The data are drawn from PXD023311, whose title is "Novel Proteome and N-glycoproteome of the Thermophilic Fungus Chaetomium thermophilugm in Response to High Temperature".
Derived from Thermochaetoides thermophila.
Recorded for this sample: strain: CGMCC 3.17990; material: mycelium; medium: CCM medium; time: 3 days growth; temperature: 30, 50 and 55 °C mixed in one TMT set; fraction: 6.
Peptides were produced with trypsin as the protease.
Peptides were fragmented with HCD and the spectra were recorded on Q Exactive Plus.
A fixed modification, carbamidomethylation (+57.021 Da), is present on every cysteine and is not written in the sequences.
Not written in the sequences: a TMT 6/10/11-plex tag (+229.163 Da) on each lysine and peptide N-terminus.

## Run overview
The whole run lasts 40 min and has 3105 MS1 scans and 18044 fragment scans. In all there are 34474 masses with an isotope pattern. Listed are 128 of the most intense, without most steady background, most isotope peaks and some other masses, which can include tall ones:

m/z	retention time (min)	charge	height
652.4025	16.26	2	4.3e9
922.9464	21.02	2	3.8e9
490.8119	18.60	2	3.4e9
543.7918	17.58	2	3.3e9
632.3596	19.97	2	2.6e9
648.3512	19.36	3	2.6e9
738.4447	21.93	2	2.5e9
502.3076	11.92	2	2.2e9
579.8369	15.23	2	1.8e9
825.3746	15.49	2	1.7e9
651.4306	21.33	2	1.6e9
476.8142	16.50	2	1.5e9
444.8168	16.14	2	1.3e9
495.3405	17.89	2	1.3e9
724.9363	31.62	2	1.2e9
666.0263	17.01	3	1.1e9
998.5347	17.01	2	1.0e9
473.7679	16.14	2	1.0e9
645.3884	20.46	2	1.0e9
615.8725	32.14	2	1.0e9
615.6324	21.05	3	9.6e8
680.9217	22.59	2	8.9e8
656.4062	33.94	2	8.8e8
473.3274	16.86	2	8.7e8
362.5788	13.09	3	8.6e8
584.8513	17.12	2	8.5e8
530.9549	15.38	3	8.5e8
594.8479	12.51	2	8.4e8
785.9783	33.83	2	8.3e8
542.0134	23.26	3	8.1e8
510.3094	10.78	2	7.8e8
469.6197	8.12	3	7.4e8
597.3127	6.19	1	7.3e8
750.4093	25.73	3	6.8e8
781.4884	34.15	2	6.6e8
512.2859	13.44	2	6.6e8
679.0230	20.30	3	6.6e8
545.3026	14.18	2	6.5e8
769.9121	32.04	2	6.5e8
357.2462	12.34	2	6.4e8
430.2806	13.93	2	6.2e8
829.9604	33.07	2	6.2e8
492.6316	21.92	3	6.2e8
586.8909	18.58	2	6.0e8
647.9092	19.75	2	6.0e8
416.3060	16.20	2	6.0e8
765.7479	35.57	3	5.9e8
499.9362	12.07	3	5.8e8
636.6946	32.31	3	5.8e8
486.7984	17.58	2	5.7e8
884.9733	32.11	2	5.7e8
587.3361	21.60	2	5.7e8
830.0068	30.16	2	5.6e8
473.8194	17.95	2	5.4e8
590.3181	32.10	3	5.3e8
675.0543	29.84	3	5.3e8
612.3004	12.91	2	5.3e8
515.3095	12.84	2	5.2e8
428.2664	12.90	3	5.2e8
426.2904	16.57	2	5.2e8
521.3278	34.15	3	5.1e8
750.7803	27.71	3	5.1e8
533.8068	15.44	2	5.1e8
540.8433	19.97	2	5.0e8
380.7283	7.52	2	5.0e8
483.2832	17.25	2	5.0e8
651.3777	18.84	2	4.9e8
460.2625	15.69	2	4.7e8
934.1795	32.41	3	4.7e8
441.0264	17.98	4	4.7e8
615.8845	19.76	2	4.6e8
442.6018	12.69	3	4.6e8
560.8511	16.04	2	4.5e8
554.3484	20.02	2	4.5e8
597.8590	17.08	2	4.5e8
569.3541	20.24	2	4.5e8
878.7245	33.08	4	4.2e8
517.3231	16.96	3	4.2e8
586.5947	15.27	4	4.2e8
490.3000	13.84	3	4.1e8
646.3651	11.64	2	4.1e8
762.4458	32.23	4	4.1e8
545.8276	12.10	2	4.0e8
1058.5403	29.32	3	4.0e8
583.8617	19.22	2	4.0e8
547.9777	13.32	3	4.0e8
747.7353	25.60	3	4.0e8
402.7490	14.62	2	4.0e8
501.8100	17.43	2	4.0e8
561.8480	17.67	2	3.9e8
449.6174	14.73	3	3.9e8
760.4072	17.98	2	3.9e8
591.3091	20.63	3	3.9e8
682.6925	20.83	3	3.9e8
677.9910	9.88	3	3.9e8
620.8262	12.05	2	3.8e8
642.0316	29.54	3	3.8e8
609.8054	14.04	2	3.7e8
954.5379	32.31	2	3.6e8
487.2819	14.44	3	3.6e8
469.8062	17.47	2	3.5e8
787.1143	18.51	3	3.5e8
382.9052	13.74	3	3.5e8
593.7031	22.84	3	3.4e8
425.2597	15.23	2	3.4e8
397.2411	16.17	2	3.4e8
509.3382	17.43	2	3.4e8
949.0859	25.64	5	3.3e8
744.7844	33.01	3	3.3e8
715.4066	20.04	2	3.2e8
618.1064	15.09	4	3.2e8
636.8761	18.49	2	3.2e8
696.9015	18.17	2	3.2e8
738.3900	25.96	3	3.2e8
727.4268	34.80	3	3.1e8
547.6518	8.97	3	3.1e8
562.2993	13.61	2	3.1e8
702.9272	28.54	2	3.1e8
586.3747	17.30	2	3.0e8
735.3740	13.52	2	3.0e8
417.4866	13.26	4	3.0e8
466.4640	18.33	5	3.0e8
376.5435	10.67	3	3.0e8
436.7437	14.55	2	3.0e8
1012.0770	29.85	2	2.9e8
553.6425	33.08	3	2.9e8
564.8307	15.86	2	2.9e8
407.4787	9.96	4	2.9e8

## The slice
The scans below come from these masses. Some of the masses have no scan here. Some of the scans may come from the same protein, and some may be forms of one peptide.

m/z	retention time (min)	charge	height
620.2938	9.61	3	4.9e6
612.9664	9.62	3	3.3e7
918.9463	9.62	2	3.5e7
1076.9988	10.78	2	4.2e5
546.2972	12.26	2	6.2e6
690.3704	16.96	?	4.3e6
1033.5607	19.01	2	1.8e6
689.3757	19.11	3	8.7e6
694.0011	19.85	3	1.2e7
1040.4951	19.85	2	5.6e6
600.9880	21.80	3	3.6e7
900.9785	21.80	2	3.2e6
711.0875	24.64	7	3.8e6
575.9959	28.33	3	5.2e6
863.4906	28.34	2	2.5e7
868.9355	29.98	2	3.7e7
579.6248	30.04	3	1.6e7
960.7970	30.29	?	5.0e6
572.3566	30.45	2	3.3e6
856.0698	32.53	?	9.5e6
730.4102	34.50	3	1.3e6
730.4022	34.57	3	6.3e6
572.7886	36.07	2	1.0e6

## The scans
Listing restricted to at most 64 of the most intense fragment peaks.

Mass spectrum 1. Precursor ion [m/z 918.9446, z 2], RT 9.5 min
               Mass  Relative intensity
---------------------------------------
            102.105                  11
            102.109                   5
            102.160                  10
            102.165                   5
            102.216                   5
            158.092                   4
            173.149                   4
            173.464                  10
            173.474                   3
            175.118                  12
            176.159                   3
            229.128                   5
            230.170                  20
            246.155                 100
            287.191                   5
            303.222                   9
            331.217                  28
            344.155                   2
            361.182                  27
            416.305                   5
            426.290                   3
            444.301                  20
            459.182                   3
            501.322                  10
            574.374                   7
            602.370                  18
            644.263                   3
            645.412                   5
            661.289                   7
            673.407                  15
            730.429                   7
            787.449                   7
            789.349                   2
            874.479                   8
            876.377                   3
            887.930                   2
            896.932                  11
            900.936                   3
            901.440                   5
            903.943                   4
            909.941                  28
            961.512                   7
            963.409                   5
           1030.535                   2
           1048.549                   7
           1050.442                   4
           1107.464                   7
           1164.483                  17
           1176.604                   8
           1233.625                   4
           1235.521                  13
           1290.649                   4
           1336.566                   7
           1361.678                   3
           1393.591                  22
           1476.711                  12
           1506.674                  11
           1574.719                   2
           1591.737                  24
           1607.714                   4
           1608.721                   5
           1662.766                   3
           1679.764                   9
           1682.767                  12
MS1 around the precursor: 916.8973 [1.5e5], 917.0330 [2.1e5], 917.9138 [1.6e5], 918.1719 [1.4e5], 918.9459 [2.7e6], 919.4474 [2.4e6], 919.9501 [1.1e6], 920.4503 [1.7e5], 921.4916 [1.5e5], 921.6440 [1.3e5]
Assignment: TLGTAGGSSSQGGADDAR
Certainty: 99%
Protein: Uncharacterized protein (CTHT_0009570, G0S0C9, Chaetomium thermophilum)
What each peak is:
y1 175.118
y2 246.155
y3 361.182
y7 661.289
y8 789.349
y9 876.377
y10 963.409
y11 1050.442
y12 1107.464
y13 1164.483
y14 1235.521
y15 1336.566
y16 1393.591
y17 1506.674
b1 331.217
b2 444.301
b3 501.322
b4 602.370
b5 673.407
b6 730.429
b7 787.449
b8 874.479
b9 961.512
b10 1048.549
b11 1176.604
b12 1233.625
b13 1290.649
b14 1361.678
b15 1476.711
b16 1591.737
b17 1662.766
y1-NH3 158.092
y2-NH3 229.128
y3-NH3 344.155
y4-NH3 459.182
y7-NH3 644.263
b2-H2O 426.290
b10-H2O 1030.535
b16-NH3 1574.719
a1 303.222
a2 416.305
a4 574.374
a5 645.412
prec-H2O^2 909.941
cleaved tag 230.170

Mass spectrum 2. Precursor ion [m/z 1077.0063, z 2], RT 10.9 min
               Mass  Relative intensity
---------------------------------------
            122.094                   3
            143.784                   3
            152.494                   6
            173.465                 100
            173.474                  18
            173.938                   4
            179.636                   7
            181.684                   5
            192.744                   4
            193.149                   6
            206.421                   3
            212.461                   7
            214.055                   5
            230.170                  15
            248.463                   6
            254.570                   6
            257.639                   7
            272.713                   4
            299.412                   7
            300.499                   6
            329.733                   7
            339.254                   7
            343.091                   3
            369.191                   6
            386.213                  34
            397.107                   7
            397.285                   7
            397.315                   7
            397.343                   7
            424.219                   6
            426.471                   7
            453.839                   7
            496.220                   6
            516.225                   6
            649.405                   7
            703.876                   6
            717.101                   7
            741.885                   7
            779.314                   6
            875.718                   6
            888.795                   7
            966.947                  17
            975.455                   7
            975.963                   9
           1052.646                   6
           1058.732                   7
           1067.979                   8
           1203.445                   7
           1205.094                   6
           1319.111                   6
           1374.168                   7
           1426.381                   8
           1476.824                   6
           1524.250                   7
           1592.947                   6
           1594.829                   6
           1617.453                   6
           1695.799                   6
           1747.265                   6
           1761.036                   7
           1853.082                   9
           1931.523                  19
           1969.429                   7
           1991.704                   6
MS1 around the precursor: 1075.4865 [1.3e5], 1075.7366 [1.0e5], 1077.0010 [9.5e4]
Assignment: not identified

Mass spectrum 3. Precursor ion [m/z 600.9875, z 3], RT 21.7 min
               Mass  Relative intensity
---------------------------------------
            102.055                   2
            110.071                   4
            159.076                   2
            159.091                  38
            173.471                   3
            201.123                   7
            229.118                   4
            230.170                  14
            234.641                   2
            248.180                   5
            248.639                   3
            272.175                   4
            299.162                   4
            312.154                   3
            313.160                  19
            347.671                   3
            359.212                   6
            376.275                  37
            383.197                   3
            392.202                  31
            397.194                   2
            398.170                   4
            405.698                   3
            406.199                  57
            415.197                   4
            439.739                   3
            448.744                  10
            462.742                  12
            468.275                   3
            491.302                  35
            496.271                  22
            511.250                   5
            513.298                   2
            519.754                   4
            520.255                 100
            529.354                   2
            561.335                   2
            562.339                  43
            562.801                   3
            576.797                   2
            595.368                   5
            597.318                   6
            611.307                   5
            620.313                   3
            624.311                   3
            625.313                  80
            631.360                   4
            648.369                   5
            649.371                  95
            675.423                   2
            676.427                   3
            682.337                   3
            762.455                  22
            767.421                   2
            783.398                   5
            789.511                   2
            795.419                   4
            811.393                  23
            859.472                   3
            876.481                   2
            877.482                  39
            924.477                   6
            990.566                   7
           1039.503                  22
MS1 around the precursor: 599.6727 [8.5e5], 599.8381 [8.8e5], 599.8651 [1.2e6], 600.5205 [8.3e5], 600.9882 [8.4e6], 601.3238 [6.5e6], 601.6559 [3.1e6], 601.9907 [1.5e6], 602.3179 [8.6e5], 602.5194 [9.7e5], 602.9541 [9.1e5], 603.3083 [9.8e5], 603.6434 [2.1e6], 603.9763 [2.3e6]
Assignment: EHEWIDISADK
Certainty: 99%
Protein: Glycine cleavage system H protein (CTHT_0027810, G0S787, Chaetomium thermophilum)
What each peak is:
y1 376.275
y2 491.302
y3 562.339
y4 649.371
y5 762.455
y6 877.482
y7 990.566
b1 359.212
b2 496.271
b2^2 248.639
b3 625.313
b3^2 313.160
b4 811.393
b4^2 406.199
b5 924.477
b5^2 462.742
b6 1039.503
b6^2 520.255
b7^2 576.797
b8^2 620.313
y4-H2O 631.360
y6-H2O 859.472
b4-H2O^2 397.194
b6-H2O^2 511.250
b8-H2O^2 611.307
a2 468.275
a3 597.318
a4 783.398
internal SA 159.076
internal IS 201.123
internal ID 229.118
internal WID 415.197
E immonium 102.055
H immonium 110.071
W immonium 159.091
cleaved tag 230.170

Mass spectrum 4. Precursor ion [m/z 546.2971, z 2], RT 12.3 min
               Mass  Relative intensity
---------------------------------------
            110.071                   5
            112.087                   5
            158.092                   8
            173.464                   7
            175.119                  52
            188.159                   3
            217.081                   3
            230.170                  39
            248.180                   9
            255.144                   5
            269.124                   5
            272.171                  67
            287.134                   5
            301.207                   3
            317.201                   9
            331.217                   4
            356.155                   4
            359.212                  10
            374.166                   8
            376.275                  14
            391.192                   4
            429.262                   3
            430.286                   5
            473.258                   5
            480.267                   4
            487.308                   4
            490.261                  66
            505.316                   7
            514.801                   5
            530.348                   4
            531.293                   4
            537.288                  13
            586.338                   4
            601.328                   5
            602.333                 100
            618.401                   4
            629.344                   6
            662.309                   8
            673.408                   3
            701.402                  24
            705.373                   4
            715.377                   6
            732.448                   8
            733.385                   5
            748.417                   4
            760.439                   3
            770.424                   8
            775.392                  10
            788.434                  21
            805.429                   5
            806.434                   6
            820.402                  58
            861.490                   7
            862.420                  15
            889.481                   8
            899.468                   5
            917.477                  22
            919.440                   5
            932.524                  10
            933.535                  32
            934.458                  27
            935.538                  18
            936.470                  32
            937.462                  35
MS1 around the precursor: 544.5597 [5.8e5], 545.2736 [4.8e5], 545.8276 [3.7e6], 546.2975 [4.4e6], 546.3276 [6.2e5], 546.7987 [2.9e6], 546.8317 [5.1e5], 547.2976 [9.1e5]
Assignment: SLGDVSER
Certainty: 99%
Protein: Uncharacterized protein (CTHT_0043190, G0SAR2, Chaetomium thermophilum)
What each peak is:
y1 175.119
y3 391.192
y4 490.261
y6 662.309
y7 775.392
b1 317.201
b2 430.286
b3 487.308
b4 602.333
b5 701.402
b6 788.434
b7 917.477
y1-NH3 158.092
y2-NH3 287.134
y3-NH3 374.166
b6-H2O 770.424
b7-H2O 899.468
a5 673.408
a6 760.439
a7 889.481
prec-H2O^2 537.288
internal SE 217.081
R-NH3 immonium 112.087
cleaved tag 230.170

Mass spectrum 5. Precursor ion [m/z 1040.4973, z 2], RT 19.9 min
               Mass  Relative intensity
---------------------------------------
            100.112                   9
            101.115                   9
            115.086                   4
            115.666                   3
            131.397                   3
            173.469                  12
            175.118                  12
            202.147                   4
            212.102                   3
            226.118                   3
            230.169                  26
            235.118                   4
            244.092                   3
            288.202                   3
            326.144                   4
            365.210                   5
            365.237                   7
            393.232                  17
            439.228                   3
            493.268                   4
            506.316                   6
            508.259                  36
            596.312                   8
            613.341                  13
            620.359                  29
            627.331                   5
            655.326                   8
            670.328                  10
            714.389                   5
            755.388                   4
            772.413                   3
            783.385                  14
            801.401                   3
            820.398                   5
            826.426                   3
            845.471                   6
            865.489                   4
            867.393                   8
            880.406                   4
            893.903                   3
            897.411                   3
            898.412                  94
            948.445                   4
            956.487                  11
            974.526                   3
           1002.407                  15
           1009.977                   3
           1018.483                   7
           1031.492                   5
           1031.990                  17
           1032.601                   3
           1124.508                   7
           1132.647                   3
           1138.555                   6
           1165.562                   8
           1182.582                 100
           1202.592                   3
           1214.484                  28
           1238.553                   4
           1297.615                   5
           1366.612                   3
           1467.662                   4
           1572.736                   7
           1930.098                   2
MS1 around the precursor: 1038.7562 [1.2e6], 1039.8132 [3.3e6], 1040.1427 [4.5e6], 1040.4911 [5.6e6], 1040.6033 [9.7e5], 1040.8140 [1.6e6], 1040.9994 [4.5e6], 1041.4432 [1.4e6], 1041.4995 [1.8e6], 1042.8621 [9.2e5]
Assignment: YDFQDPENQTPNNLR
Certainty: 99%
Protein: Catechol 1,2-dioxygenase-like protein (CTHT_0043420, G0S8U2, Chaetomium thermophilum)
What each peak is:
y1 175.118
y2 288.202
y5 613.341
y6 714.389
y8 956.487
y10 1182.582
y11 1297.615
y13 1572.736
b1 393.232
b2 508.259
b3 655.326
b4 783.385
b5 898.412
b7 1124.508
b8 1238.553
b9 1366.612
b10 1467.662
y5-NH3 596.312
y10-NH3 1165.562
b5-H2O 880.406
a1 365.237
a3 627.331
a4 755.388
prec-H2O^2 1031.492
prec-NH3^2 1031.990
internal PN 212.102
internal QD 244.092
internal PNN 326.144
internal PNNL 439.228
cleaved tag 230.169

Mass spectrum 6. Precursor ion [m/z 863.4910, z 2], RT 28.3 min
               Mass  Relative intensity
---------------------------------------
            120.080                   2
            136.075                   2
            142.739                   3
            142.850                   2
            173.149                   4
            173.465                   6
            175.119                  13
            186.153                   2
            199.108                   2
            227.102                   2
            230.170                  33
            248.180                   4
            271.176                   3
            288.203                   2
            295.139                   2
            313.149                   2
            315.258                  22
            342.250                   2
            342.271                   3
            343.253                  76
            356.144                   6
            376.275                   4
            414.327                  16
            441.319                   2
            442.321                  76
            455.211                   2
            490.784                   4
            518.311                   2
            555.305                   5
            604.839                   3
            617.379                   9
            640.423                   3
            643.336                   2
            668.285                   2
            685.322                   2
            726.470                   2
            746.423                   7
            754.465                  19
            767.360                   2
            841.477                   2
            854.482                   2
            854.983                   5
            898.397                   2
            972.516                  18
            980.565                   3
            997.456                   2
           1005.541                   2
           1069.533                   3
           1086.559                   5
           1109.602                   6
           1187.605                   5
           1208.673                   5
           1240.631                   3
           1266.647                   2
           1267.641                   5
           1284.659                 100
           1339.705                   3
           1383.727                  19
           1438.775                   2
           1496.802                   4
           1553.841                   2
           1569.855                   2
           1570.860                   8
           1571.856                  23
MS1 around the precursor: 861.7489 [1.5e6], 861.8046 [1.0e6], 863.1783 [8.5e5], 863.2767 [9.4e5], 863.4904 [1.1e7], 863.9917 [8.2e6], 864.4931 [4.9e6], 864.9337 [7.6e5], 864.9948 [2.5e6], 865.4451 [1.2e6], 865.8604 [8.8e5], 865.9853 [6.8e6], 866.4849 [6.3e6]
Assignment: LVPTNPEEVMVIR
Certainty: 99%
Protein: Metallo-beta-lactamase domain-containing protein (CTHT_0013210, G0S1D5, Chaetomium thermophilum)
What each peak is:
y1 175.119
y2 288.203
y4 518.311
y5 617.379
y6 746.423
y8 972.516
y9 1086.559
y10 1187.605
y11 1284.659
y12 1383.727
b1 343.253
b2 442.321
b4 640.423
b5 754.465
b7 980.565
b8 1109.602
b9 1208.673
b10 1339.705
b11 1438.775
y2-NH3 271.176
y9-NH3 1069.533
y11-H2O 1266.647
y11-NH3 1267.641
a1 315.258
a2 414.327
a5 726.470
prec-H2O^2 854.482
prec-NH3^2 854.983
internal PT 199.108
internal PE 227.102
internal PTN-H2O 295.139
internal PTN 313.149
internal PEE 356.144
internal PEEV 455.211
internal PTNPEE 668.285
internal PEEVMV 685.322
cleaved tag 230.170

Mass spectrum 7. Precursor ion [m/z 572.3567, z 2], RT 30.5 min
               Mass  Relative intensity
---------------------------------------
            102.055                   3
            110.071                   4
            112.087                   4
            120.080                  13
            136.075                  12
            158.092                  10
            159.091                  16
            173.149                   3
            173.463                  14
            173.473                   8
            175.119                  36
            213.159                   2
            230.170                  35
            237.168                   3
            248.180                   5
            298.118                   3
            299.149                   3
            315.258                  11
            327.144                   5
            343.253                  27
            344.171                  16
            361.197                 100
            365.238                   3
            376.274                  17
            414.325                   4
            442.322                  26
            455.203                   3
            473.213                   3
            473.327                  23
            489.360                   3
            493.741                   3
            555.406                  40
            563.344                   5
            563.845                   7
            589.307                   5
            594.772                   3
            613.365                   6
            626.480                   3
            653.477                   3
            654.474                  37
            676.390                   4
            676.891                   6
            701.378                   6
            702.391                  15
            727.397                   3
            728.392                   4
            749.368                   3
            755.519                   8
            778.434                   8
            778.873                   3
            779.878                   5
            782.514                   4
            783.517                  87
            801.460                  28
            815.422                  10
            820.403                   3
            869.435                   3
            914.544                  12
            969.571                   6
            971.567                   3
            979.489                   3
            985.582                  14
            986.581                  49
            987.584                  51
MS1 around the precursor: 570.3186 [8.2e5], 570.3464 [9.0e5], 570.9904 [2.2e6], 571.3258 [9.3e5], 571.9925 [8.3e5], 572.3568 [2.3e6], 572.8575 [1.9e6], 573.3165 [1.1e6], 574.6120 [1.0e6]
Assignment: LVLVEWR
Certainty: 99%
Protein: Protein kinase domain-containing protein (CTHT_0036940, G0S7N3, Chaetomium thermophilum)
What each peak is:
y1 175.119
y2 361.197
y4 589.307
y5 702.391
y6 801.460
b1 343.253
b2 442.322
b3 555.406
b4 654.474
b5 783.517
y1-NH3 158.092
y2-NH3 344.171
y3-NH3 473.213
a1 315.258
a2 414.325
a4 626.480
a5 755.519
prec-NH3^2 563.845
internal VL 213.159
E immonium 102.055
R-NH3 immonium 112.087
W immonium 159.091
cleaved tag 230.170

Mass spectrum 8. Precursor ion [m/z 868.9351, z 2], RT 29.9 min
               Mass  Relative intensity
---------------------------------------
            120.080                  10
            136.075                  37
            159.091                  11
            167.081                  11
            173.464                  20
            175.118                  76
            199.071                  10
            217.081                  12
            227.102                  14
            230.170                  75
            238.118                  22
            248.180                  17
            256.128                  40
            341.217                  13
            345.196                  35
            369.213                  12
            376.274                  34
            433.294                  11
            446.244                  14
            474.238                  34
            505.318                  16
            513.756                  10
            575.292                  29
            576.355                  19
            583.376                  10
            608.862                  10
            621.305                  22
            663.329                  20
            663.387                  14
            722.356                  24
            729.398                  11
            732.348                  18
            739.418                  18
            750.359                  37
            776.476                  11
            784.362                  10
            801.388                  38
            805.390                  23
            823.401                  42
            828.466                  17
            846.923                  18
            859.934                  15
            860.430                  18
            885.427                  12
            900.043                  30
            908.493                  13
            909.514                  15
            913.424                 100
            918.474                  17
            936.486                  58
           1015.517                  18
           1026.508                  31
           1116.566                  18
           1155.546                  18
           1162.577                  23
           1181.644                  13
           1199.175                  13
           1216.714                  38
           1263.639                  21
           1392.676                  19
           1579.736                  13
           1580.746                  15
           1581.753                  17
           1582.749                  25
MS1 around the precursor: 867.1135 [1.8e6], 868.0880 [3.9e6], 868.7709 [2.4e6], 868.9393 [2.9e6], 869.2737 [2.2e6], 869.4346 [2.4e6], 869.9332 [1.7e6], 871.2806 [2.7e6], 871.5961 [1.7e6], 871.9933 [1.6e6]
Assignment: DEFTTLPEVWDR
Certainty: 99%
Protein: Uricase (CTHT_0071370, G0SFM4, Chaetomium thermophilum)
What each peak is:
y1 175.118
y4 575.292
y6 801.388
y8 1015.517
y9 1116.566
y10 1263.639
y11 1392.676
b1 345.196
b2 474.238
b3 621.305
b4 722.356
b5 823.401
b6 936.486
b8 1162.577
y6-NH3 784.362
b5-H2O 805.390
b6-H2O 918.474
a2 446.244
a6 908.493
prec-H2O^2 859.934
prec-NH3^2 860.430
F immonium 120.080
W immonium 159.091
cleaved tag 230.170

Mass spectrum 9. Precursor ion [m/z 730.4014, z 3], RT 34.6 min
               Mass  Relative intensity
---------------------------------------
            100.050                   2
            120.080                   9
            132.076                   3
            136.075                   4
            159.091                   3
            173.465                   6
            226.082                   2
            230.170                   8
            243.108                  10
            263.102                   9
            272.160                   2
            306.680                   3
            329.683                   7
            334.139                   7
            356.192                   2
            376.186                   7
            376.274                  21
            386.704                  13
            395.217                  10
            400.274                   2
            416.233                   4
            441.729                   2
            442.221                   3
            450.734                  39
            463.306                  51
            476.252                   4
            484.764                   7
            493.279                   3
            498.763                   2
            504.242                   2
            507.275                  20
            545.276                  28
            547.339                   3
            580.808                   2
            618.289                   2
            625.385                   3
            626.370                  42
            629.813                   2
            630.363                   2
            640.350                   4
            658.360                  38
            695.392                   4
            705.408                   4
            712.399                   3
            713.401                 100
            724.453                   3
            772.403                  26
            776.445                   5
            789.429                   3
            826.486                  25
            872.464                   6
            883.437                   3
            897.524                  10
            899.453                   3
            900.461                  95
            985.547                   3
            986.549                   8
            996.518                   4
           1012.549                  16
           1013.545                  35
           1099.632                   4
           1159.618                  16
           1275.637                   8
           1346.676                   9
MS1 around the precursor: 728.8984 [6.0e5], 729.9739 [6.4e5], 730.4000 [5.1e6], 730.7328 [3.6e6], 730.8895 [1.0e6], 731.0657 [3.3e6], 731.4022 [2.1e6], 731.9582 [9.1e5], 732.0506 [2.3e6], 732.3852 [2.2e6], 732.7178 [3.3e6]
Assignment: GIPGAVFDIWQASANGK
Certainty: 90%
Protein: Catechol 1,2-dioxygenase-like protein (CTHT_0043420, G0S8U2, Chaetomium thermophilum)
What each peak is:
y1 376.274
y3 547.339
y5 705.408
y6 776.445
b2 400.274
b5 625.385
b6 724.453
b8 986.549
b9 1099.632
F immonium 120.080
W immonium 159.091
cleaved tag 230.170

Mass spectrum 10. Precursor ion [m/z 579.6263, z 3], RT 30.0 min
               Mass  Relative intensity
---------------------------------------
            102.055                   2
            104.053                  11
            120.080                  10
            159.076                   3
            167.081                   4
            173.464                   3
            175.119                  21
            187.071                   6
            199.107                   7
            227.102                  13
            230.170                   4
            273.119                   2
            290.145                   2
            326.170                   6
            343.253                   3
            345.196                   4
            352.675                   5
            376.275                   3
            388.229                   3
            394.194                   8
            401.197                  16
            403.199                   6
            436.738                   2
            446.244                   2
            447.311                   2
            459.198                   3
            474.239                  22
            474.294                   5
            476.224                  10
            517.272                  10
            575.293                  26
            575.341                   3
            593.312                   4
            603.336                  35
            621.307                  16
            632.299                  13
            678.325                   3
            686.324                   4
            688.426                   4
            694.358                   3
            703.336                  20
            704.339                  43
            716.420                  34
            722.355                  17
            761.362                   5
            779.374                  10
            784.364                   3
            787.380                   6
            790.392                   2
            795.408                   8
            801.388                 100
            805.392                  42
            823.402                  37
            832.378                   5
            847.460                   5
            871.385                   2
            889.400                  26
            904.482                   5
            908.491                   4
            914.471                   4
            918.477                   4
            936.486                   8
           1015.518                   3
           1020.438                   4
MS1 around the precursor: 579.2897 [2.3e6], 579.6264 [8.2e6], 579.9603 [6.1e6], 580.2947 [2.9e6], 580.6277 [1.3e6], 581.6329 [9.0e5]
Same neutral mass as scan 8, at another charge and at about the same time. Recurring here: that scan's b3, b4, b5, b6, y1, y4, y6 and y8.
Assignment: DEFTTLPEVWDR
Certainty: 99%
Protein: Uricase (CTHT_0071370, G0SFM4, Chaetomium thermophilum)
What each peak is:
y1 175.119
y2 290.145
y3 476.224
y4 575.293
y5 704.339
y5^2 352.675
y6 801.388
y6^2 401.197
y7 914.471
y8 1015.518
b1 345.196
b2 474.239
b3 621.307
b4 722.355
b5 823.402
b6 936.486
y2-NH3 273.119
y3-NH3 459.198
y5-H2O 686.324
y6-NH3 784.364
b5-H2O 805.392
b6-H2O 918.477
a2 446.244
a3 593.312
a4 694.358
a5 795.408
a6 908.491
internal PE-CO 199.107
internal PE 227.102
internal PEV 326.170
E immonium 102.055
F immonium 120.080
cleaved tag 230.170
Probably mixed in: IMELMGEADENVR [z=3] - y3 388.229, b2 474.294, y4 517.272, b3 603.336, y5 632.299, y6 703.336, b4 716.420, y7 832.378, b5 847.460, y8 889.400, b6 904.482, y9 1020.438

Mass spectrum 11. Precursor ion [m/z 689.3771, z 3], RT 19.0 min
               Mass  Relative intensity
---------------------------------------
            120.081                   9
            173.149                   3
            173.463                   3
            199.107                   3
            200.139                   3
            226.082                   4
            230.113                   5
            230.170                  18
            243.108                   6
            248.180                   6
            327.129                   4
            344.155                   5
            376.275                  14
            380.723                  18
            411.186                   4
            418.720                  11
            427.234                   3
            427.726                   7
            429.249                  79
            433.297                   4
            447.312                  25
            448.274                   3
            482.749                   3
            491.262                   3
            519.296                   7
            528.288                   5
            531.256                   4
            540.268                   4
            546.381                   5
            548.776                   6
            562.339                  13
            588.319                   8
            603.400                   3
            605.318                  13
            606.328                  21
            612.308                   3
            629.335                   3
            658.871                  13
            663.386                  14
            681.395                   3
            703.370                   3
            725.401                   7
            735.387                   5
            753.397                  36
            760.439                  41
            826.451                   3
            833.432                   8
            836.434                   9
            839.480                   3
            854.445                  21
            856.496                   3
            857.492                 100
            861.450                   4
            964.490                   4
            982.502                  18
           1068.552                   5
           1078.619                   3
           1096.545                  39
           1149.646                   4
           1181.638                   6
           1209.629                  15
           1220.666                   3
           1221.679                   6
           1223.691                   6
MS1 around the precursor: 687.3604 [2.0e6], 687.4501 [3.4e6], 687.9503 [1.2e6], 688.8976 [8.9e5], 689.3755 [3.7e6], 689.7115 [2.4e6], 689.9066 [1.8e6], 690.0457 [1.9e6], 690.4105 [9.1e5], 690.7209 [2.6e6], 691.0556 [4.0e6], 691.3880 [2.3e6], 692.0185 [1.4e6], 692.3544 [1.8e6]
Assignment: TTSSFTQNLPPTDAK
Certainty: 99%
Protein: SAP domain-containing protein (CTHT_0068190, G0SH02, Chaetomium thermophilum)
What each peak is:
y1 376.275
y2 447.312
y3 562.339
y4 663.386
y5 760.439
y5^2 380.723
y6 857.492
y6^2 429.249
b3 519.296
b4 606.328
b5 753.397
b6 854.445
b7 982.502
b8 1096.545
b9 1209.629
y6-H2O 839.480
b4-H2O 588.319
b5-H2O 735.387
b6-H2O 836.434
b7-H2O 964.490
a5 725.401
a6 826.451
a8 1068.552
a9 1181.638
internal PT 199.107
internal TQ 230.113
internal QN 243.108
internal TQN 344.155
internal PPTD 411.186
F immonium 120.081
cleaved tag 230.170

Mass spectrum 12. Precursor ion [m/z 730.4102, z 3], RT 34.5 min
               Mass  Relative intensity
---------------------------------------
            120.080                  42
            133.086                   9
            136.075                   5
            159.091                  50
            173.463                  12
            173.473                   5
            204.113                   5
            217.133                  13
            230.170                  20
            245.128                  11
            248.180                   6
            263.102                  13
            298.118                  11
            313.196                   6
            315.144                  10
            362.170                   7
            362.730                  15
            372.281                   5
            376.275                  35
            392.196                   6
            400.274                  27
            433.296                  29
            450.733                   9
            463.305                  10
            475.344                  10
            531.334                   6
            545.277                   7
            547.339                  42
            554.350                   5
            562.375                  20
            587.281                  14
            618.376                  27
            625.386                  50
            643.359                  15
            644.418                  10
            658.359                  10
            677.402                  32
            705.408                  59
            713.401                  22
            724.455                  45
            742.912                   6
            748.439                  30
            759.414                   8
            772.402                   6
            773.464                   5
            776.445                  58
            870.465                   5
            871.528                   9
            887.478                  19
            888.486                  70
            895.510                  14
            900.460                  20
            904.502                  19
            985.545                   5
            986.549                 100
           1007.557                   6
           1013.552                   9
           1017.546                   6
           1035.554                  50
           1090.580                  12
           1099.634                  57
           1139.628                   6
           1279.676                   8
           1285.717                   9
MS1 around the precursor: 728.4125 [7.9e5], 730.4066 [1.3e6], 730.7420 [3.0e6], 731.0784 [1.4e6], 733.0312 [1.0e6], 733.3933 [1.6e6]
The same precursor as scan 9 and at about the same time. The peaks in common include scan 9's b5, b6, b8, b9, y1, y3, y5 and y6.
Assignment: GIPGAVFDIWQASANGK
Certainty: 99%
Protein: Catechol 1,2-dioxygenase-like protein (CTHT_0043420, G0S8U2, Chaetomium thermophilum)
What each peak is:
y1 376.275
y2 433.296
y3 547.339
y4 618.376
y5 705.408
y6 776.445
y7 904.502
y8 1090.580
b2 400.274
b4 554.350
b5 625.386
b6 724.455
b7 871.528
b8 986.549
b9 1099.634
b10 1285.717
y6-NH3 759.414
y7-NH3 887.478
a2 372.281
internal FD 263.102
internal WQ 315.144
internal VFD 362.170
internal PGAVFD 587.281
F immonium 120.080
W immonium 159.091
cleaved tag 230.170

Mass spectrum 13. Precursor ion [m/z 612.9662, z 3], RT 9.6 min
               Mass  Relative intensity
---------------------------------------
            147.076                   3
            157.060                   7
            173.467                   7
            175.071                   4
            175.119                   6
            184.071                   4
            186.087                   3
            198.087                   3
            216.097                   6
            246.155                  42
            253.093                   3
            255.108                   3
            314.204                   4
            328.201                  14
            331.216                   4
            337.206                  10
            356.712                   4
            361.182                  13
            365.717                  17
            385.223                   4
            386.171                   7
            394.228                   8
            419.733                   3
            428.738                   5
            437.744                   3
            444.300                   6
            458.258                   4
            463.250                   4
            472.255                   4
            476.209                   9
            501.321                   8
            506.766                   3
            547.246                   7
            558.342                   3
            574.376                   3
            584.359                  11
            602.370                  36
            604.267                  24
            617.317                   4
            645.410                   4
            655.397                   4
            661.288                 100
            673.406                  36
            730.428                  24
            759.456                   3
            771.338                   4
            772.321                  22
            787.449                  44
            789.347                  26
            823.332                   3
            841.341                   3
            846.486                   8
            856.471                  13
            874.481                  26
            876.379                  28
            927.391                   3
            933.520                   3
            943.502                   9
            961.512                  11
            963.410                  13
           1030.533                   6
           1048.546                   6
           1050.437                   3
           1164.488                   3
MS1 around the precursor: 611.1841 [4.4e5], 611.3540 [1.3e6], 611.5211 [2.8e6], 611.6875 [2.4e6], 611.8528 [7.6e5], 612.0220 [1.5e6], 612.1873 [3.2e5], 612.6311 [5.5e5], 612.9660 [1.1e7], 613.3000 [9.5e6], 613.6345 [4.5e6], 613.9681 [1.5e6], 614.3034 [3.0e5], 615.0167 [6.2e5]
Same neutral mass as scan 1, in a different charge state and at about the same time. Shared peaks include scan 1's y2, y3, y7, y8, y9, y10, y11 and y13.
Assignment: TLGTAGGSSSQGGADDAR
Certainty: 99%
Protein: Uncharacterized protein (CTHT_0009570, G0S0C9, Chaetomium thermophilum)
What each peak is:
y1 175.119
y2 246.155
y3 361.182
y4 476.209
y5 547.246
y6 604.267
y7 661.288
y8 789.347
y9 876.379
y10 963.410
y11 1050.437
y13 1164.488
b1 331.216
b2 444.300
b3 501.321
b4 602.370
b5 673.406
b6 730.428
b7 787.449
b8 874.481
b9 961.512
b10 1048.546
y8-H2O 771.338
y8-NH3 772.321
y8-H2O^2 386.171
b4-H2O 584.359
b5-H2O 655.397
b8-H2O 856.471
b9-H2O 943.502
b10-H2O 1030.533
a4 574.376
a5 645.410
a7 759.456
a8 846.486
a9 933.520
internal SS-CO 147.076
internal SS-H2O 157.060
internal SS 175.071
internal QG 186.087
internal SQ-H2O 198.087
internal SQ 216.097

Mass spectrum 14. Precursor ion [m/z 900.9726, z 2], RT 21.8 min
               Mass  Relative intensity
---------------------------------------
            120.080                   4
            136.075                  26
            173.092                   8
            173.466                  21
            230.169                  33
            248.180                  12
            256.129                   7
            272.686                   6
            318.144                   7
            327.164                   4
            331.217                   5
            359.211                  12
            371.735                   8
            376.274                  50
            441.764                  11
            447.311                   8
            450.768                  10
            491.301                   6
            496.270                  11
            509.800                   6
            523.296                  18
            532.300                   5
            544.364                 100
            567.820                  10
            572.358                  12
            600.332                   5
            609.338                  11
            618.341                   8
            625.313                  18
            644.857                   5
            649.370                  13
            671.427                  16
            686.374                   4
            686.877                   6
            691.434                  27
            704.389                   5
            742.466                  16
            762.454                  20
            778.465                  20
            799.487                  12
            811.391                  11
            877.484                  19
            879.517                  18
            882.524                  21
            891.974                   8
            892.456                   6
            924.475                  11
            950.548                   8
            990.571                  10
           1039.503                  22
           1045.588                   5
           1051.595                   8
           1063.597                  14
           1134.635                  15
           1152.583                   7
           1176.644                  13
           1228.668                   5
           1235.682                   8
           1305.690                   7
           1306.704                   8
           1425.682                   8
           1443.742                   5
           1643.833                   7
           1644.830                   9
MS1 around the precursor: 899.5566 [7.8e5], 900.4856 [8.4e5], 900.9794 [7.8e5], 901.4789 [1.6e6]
The same neutral mass as scan 3, at another charge and at about the same time. Recurring here: scan 3's b5, b6, y1, y2, y4, y5, y6 and y7.
Assignment: EHEWIDISADK
Certainty: 90%
Protein: Glycine cleavage system H protein (CTHT_0027810, G0S787, Chaetomium thermophilum)
What each peak is:
y1 376.274
y2 491.301
y4 649.370
y5 762.454
y6 877.484
y7 990.571
y8 1176.644
y9 1305.690
b1 359.211
b2 496.270
b3 625.313
b4 811.391
b5 924.475
b6 1039.503
b7 1152.583
b10 1425.682
a1 331.217
prec-H2O^2 891.974
prec-NH3^2 892.456
cleaved tag 230.169
y9 M+1 1306.704

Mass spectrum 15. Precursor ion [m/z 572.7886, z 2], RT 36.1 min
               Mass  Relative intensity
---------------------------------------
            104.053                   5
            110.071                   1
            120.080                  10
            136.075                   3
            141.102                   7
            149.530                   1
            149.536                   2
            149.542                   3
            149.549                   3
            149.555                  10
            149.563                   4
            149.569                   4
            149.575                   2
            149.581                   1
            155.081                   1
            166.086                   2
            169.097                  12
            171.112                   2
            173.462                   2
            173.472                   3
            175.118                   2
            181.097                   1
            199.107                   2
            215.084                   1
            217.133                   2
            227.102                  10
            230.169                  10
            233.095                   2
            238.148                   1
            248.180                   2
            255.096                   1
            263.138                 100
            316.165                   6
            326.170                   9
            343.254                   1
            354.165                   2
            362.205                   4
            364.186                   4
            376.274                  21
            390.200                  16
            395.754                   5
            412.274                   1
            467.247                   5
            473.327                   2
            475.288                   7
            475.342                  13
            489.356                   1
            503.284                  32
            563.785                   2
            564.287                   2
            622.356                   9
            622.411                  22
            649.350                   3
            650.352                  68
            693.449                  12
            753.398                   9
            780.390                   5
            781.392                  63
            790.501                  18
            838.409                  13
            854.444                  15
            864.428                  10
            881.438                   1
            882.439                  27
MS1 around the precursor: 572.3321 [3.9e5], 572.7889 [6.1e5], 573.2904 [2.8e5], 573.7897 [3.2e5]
Assignment: CLFMTPF
Certainty: 98%
Protein: Protein kinase domain-containing protein (CTHT_0036940, G0S7N3, Chaetomium thermophilum)
What each peak is:
y1 166.086
y2 263.138
y3 364.186
b1 390.200
b2 503.284
b3 650.352
b4 781.392
b5 882.439
b5-H2O 864.428
a1 362.205
a2 475.288
a3 622.356
a4 753.398
a5 854.444
prec-H2O^2 563.785
internal TP-CO 171.112
internal TP-H2O 181.097
internal TP 199.107
internal MT-H2O 215.084
internal MT 233.095
M immonium 104.053
F immonium 120.080
cleaved tag 230.169
prec-H2O^2 M+1 564.287

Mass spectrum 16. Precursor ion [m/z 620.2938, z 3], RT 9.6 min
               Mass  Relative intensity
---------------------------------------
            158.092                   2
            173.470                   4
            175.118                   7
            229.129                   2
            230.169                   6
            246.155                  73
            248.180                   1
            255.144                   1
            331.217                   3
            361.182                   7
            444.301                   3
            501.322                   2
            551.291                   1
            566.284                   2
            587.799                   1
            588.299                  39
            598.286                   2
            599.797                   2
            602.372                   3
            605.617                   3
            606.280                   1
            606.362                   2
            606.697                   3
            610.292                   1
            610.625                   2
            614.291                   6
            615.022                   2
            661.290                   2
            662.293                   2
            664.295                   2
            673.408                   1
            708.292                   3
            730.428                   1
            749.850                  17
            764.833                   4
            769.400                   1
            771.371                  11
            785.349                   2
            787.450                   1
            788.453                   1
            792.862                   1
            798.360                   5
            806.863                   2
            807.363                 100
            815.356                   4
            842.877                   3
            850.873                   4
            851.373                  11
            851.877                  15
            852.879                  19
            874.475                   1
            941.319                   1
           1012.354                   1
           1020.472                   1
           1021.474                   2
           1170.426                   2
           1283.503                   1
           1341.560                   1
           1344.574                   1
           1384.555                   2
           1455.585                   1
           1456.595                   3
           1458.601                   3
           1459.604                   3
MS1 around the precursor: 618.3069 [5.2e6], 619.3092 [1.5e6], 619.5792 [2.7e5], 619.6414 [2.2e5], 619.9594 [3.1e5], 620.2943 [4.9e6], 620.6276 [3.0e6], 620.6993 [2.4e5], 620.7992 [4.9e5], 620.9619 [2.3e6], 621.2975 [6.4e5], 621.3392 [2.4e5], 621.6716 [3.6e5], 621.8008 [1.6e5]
Compared with scan 13, this peptide measures about 21.98 Da heavier. The peaks in common include scan 13's b4, b5, b6, b7, b8, y1, y2 and y3.
Assignment: TLGTAGGSSSQGGADDAR with a sodium ion in place of a proton (+21.982 Da) (unlocalised)
Certainty: 90%
Protein: Uncharacterized protein (CTHT_0009570, G0S0C9, Chaetomium thermophilum)
What each peak is:
y1 175.118
y2 246.155
y3 361.182
y16^2 708.292
y17^2 764.833
b1 331.217
b2 444.301
b3 501.322
b4 602.372
b5 673.408
b6 730.428
b7 787.450
b8 874.475
y1-NH3 158.092
y2-NH3 229.129
prec-H2O^3 614.291
cleaved tag 230.169

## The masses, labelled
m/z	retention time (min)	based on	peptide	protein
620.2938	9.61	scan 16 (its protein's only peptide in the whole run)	TLGTAGGSSSQGGADDAR with a sodium ion in place of a proton (+21.982 Da); the site is not settled	Uncharacterized protein (G0S0C9) (rests on one peptide)
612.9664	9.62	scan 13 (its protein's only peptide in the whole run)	TLGTAGGSSSQGGADDAR	Uncharacterized protein (G0S0C9) (rests on one peptide)
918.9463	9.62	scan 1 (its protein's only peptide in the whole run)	TLGTAGGSSSQGGADDAR	Uncharacterized protein (G0S0C9) (rests on one peptide)
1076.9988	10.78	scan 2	unassigned	-
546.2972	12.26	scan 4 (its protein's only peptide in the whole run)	SLGDVSER	Uncharacterized protein (G0SAR2) (rests on one peptide)
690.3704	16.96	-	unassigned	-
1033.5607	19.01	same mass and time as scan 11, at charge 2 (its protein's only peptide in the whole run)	TTSSFTQNLPPTDAK	SAP domain-containing protein (G0SH02) (rests on one peptide)
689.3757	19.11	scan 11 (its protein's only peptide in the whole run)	TTSSFTQNLPPTDAK	SAP domain-containing protein (G0SH02) (rests on one peptide)
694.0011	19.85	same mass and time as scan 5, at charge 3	YDFQDPENQTPNNLR	Catechol 1,2-dioxygenase-like protein (G0S8U2)
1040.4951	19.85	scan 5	YDFQDPENQTPNNLR	Catechol 1,2-dioxygenase-like protein (G0S8U2)
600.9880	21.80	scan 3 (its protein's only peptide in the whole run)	EHEWIDISADK	Glycine cleavage system H protein (G0S787) (rests on one peptide)
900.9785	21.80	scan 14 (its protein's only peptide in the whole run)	EHEWIDISADK	Glycine cleavage system H protein (G0S787) (rests on one peptide)
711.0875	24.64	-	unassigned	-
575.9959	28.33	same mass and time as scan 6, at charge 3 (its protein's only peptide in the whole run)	LVPTNPEEVMVIR	Metallo-beta-lactamase domain-containing protein (G0S1D5) (rests on one peptide)
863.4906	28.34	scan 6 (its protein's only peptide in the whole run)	LVPTNPEEVMVIR	Metallo-beta-lactamase domain-containing protein (G0S1D5) (rests on one peptide)
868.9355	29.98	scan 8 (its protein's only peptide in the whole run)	DEFTTLPEVWDR	Uricase (G0SFM4) (rests on one peptide)
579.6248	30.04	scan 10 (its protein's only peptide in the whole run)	DEFTTLPEVWDR	Uricase (G0SFM4) (rests on one peptide)
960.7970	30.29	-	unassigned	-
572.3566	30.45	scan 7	LVLVEWR	Protein kinase domain-containing protein (G0S7N3)
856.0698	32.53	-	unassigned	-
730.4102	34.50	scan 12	GIPGAVFDIWQASANGK	Catechol 1,2-dioxygenase-like protein (G0S8U2)
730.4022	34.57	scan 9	GIPGAVFDIWQASANGK	Catechol 1,2-dioxygenase-like protein (G0S8U2)
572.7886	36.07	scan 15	CLFMTPF	Protein kinase domain-containing protein (G0S7N3)

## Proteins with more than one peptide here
- Scans 5, 9 and 12: 2 peptides of Catechol 1,2-dioxygenase-like protein (CTHT_0043420, G0S8U2, Chaetomium thermophilum). These scans cover residues 155-186 of its 300 residues.
- Scans 7 and 15: 2 peptides of Protein kinase domain-containing protein (CTHT_0036940, G0S7N3, Chaetomium thermophilum). These scans cover residues 293-299 and 650-656 of its 676 residues.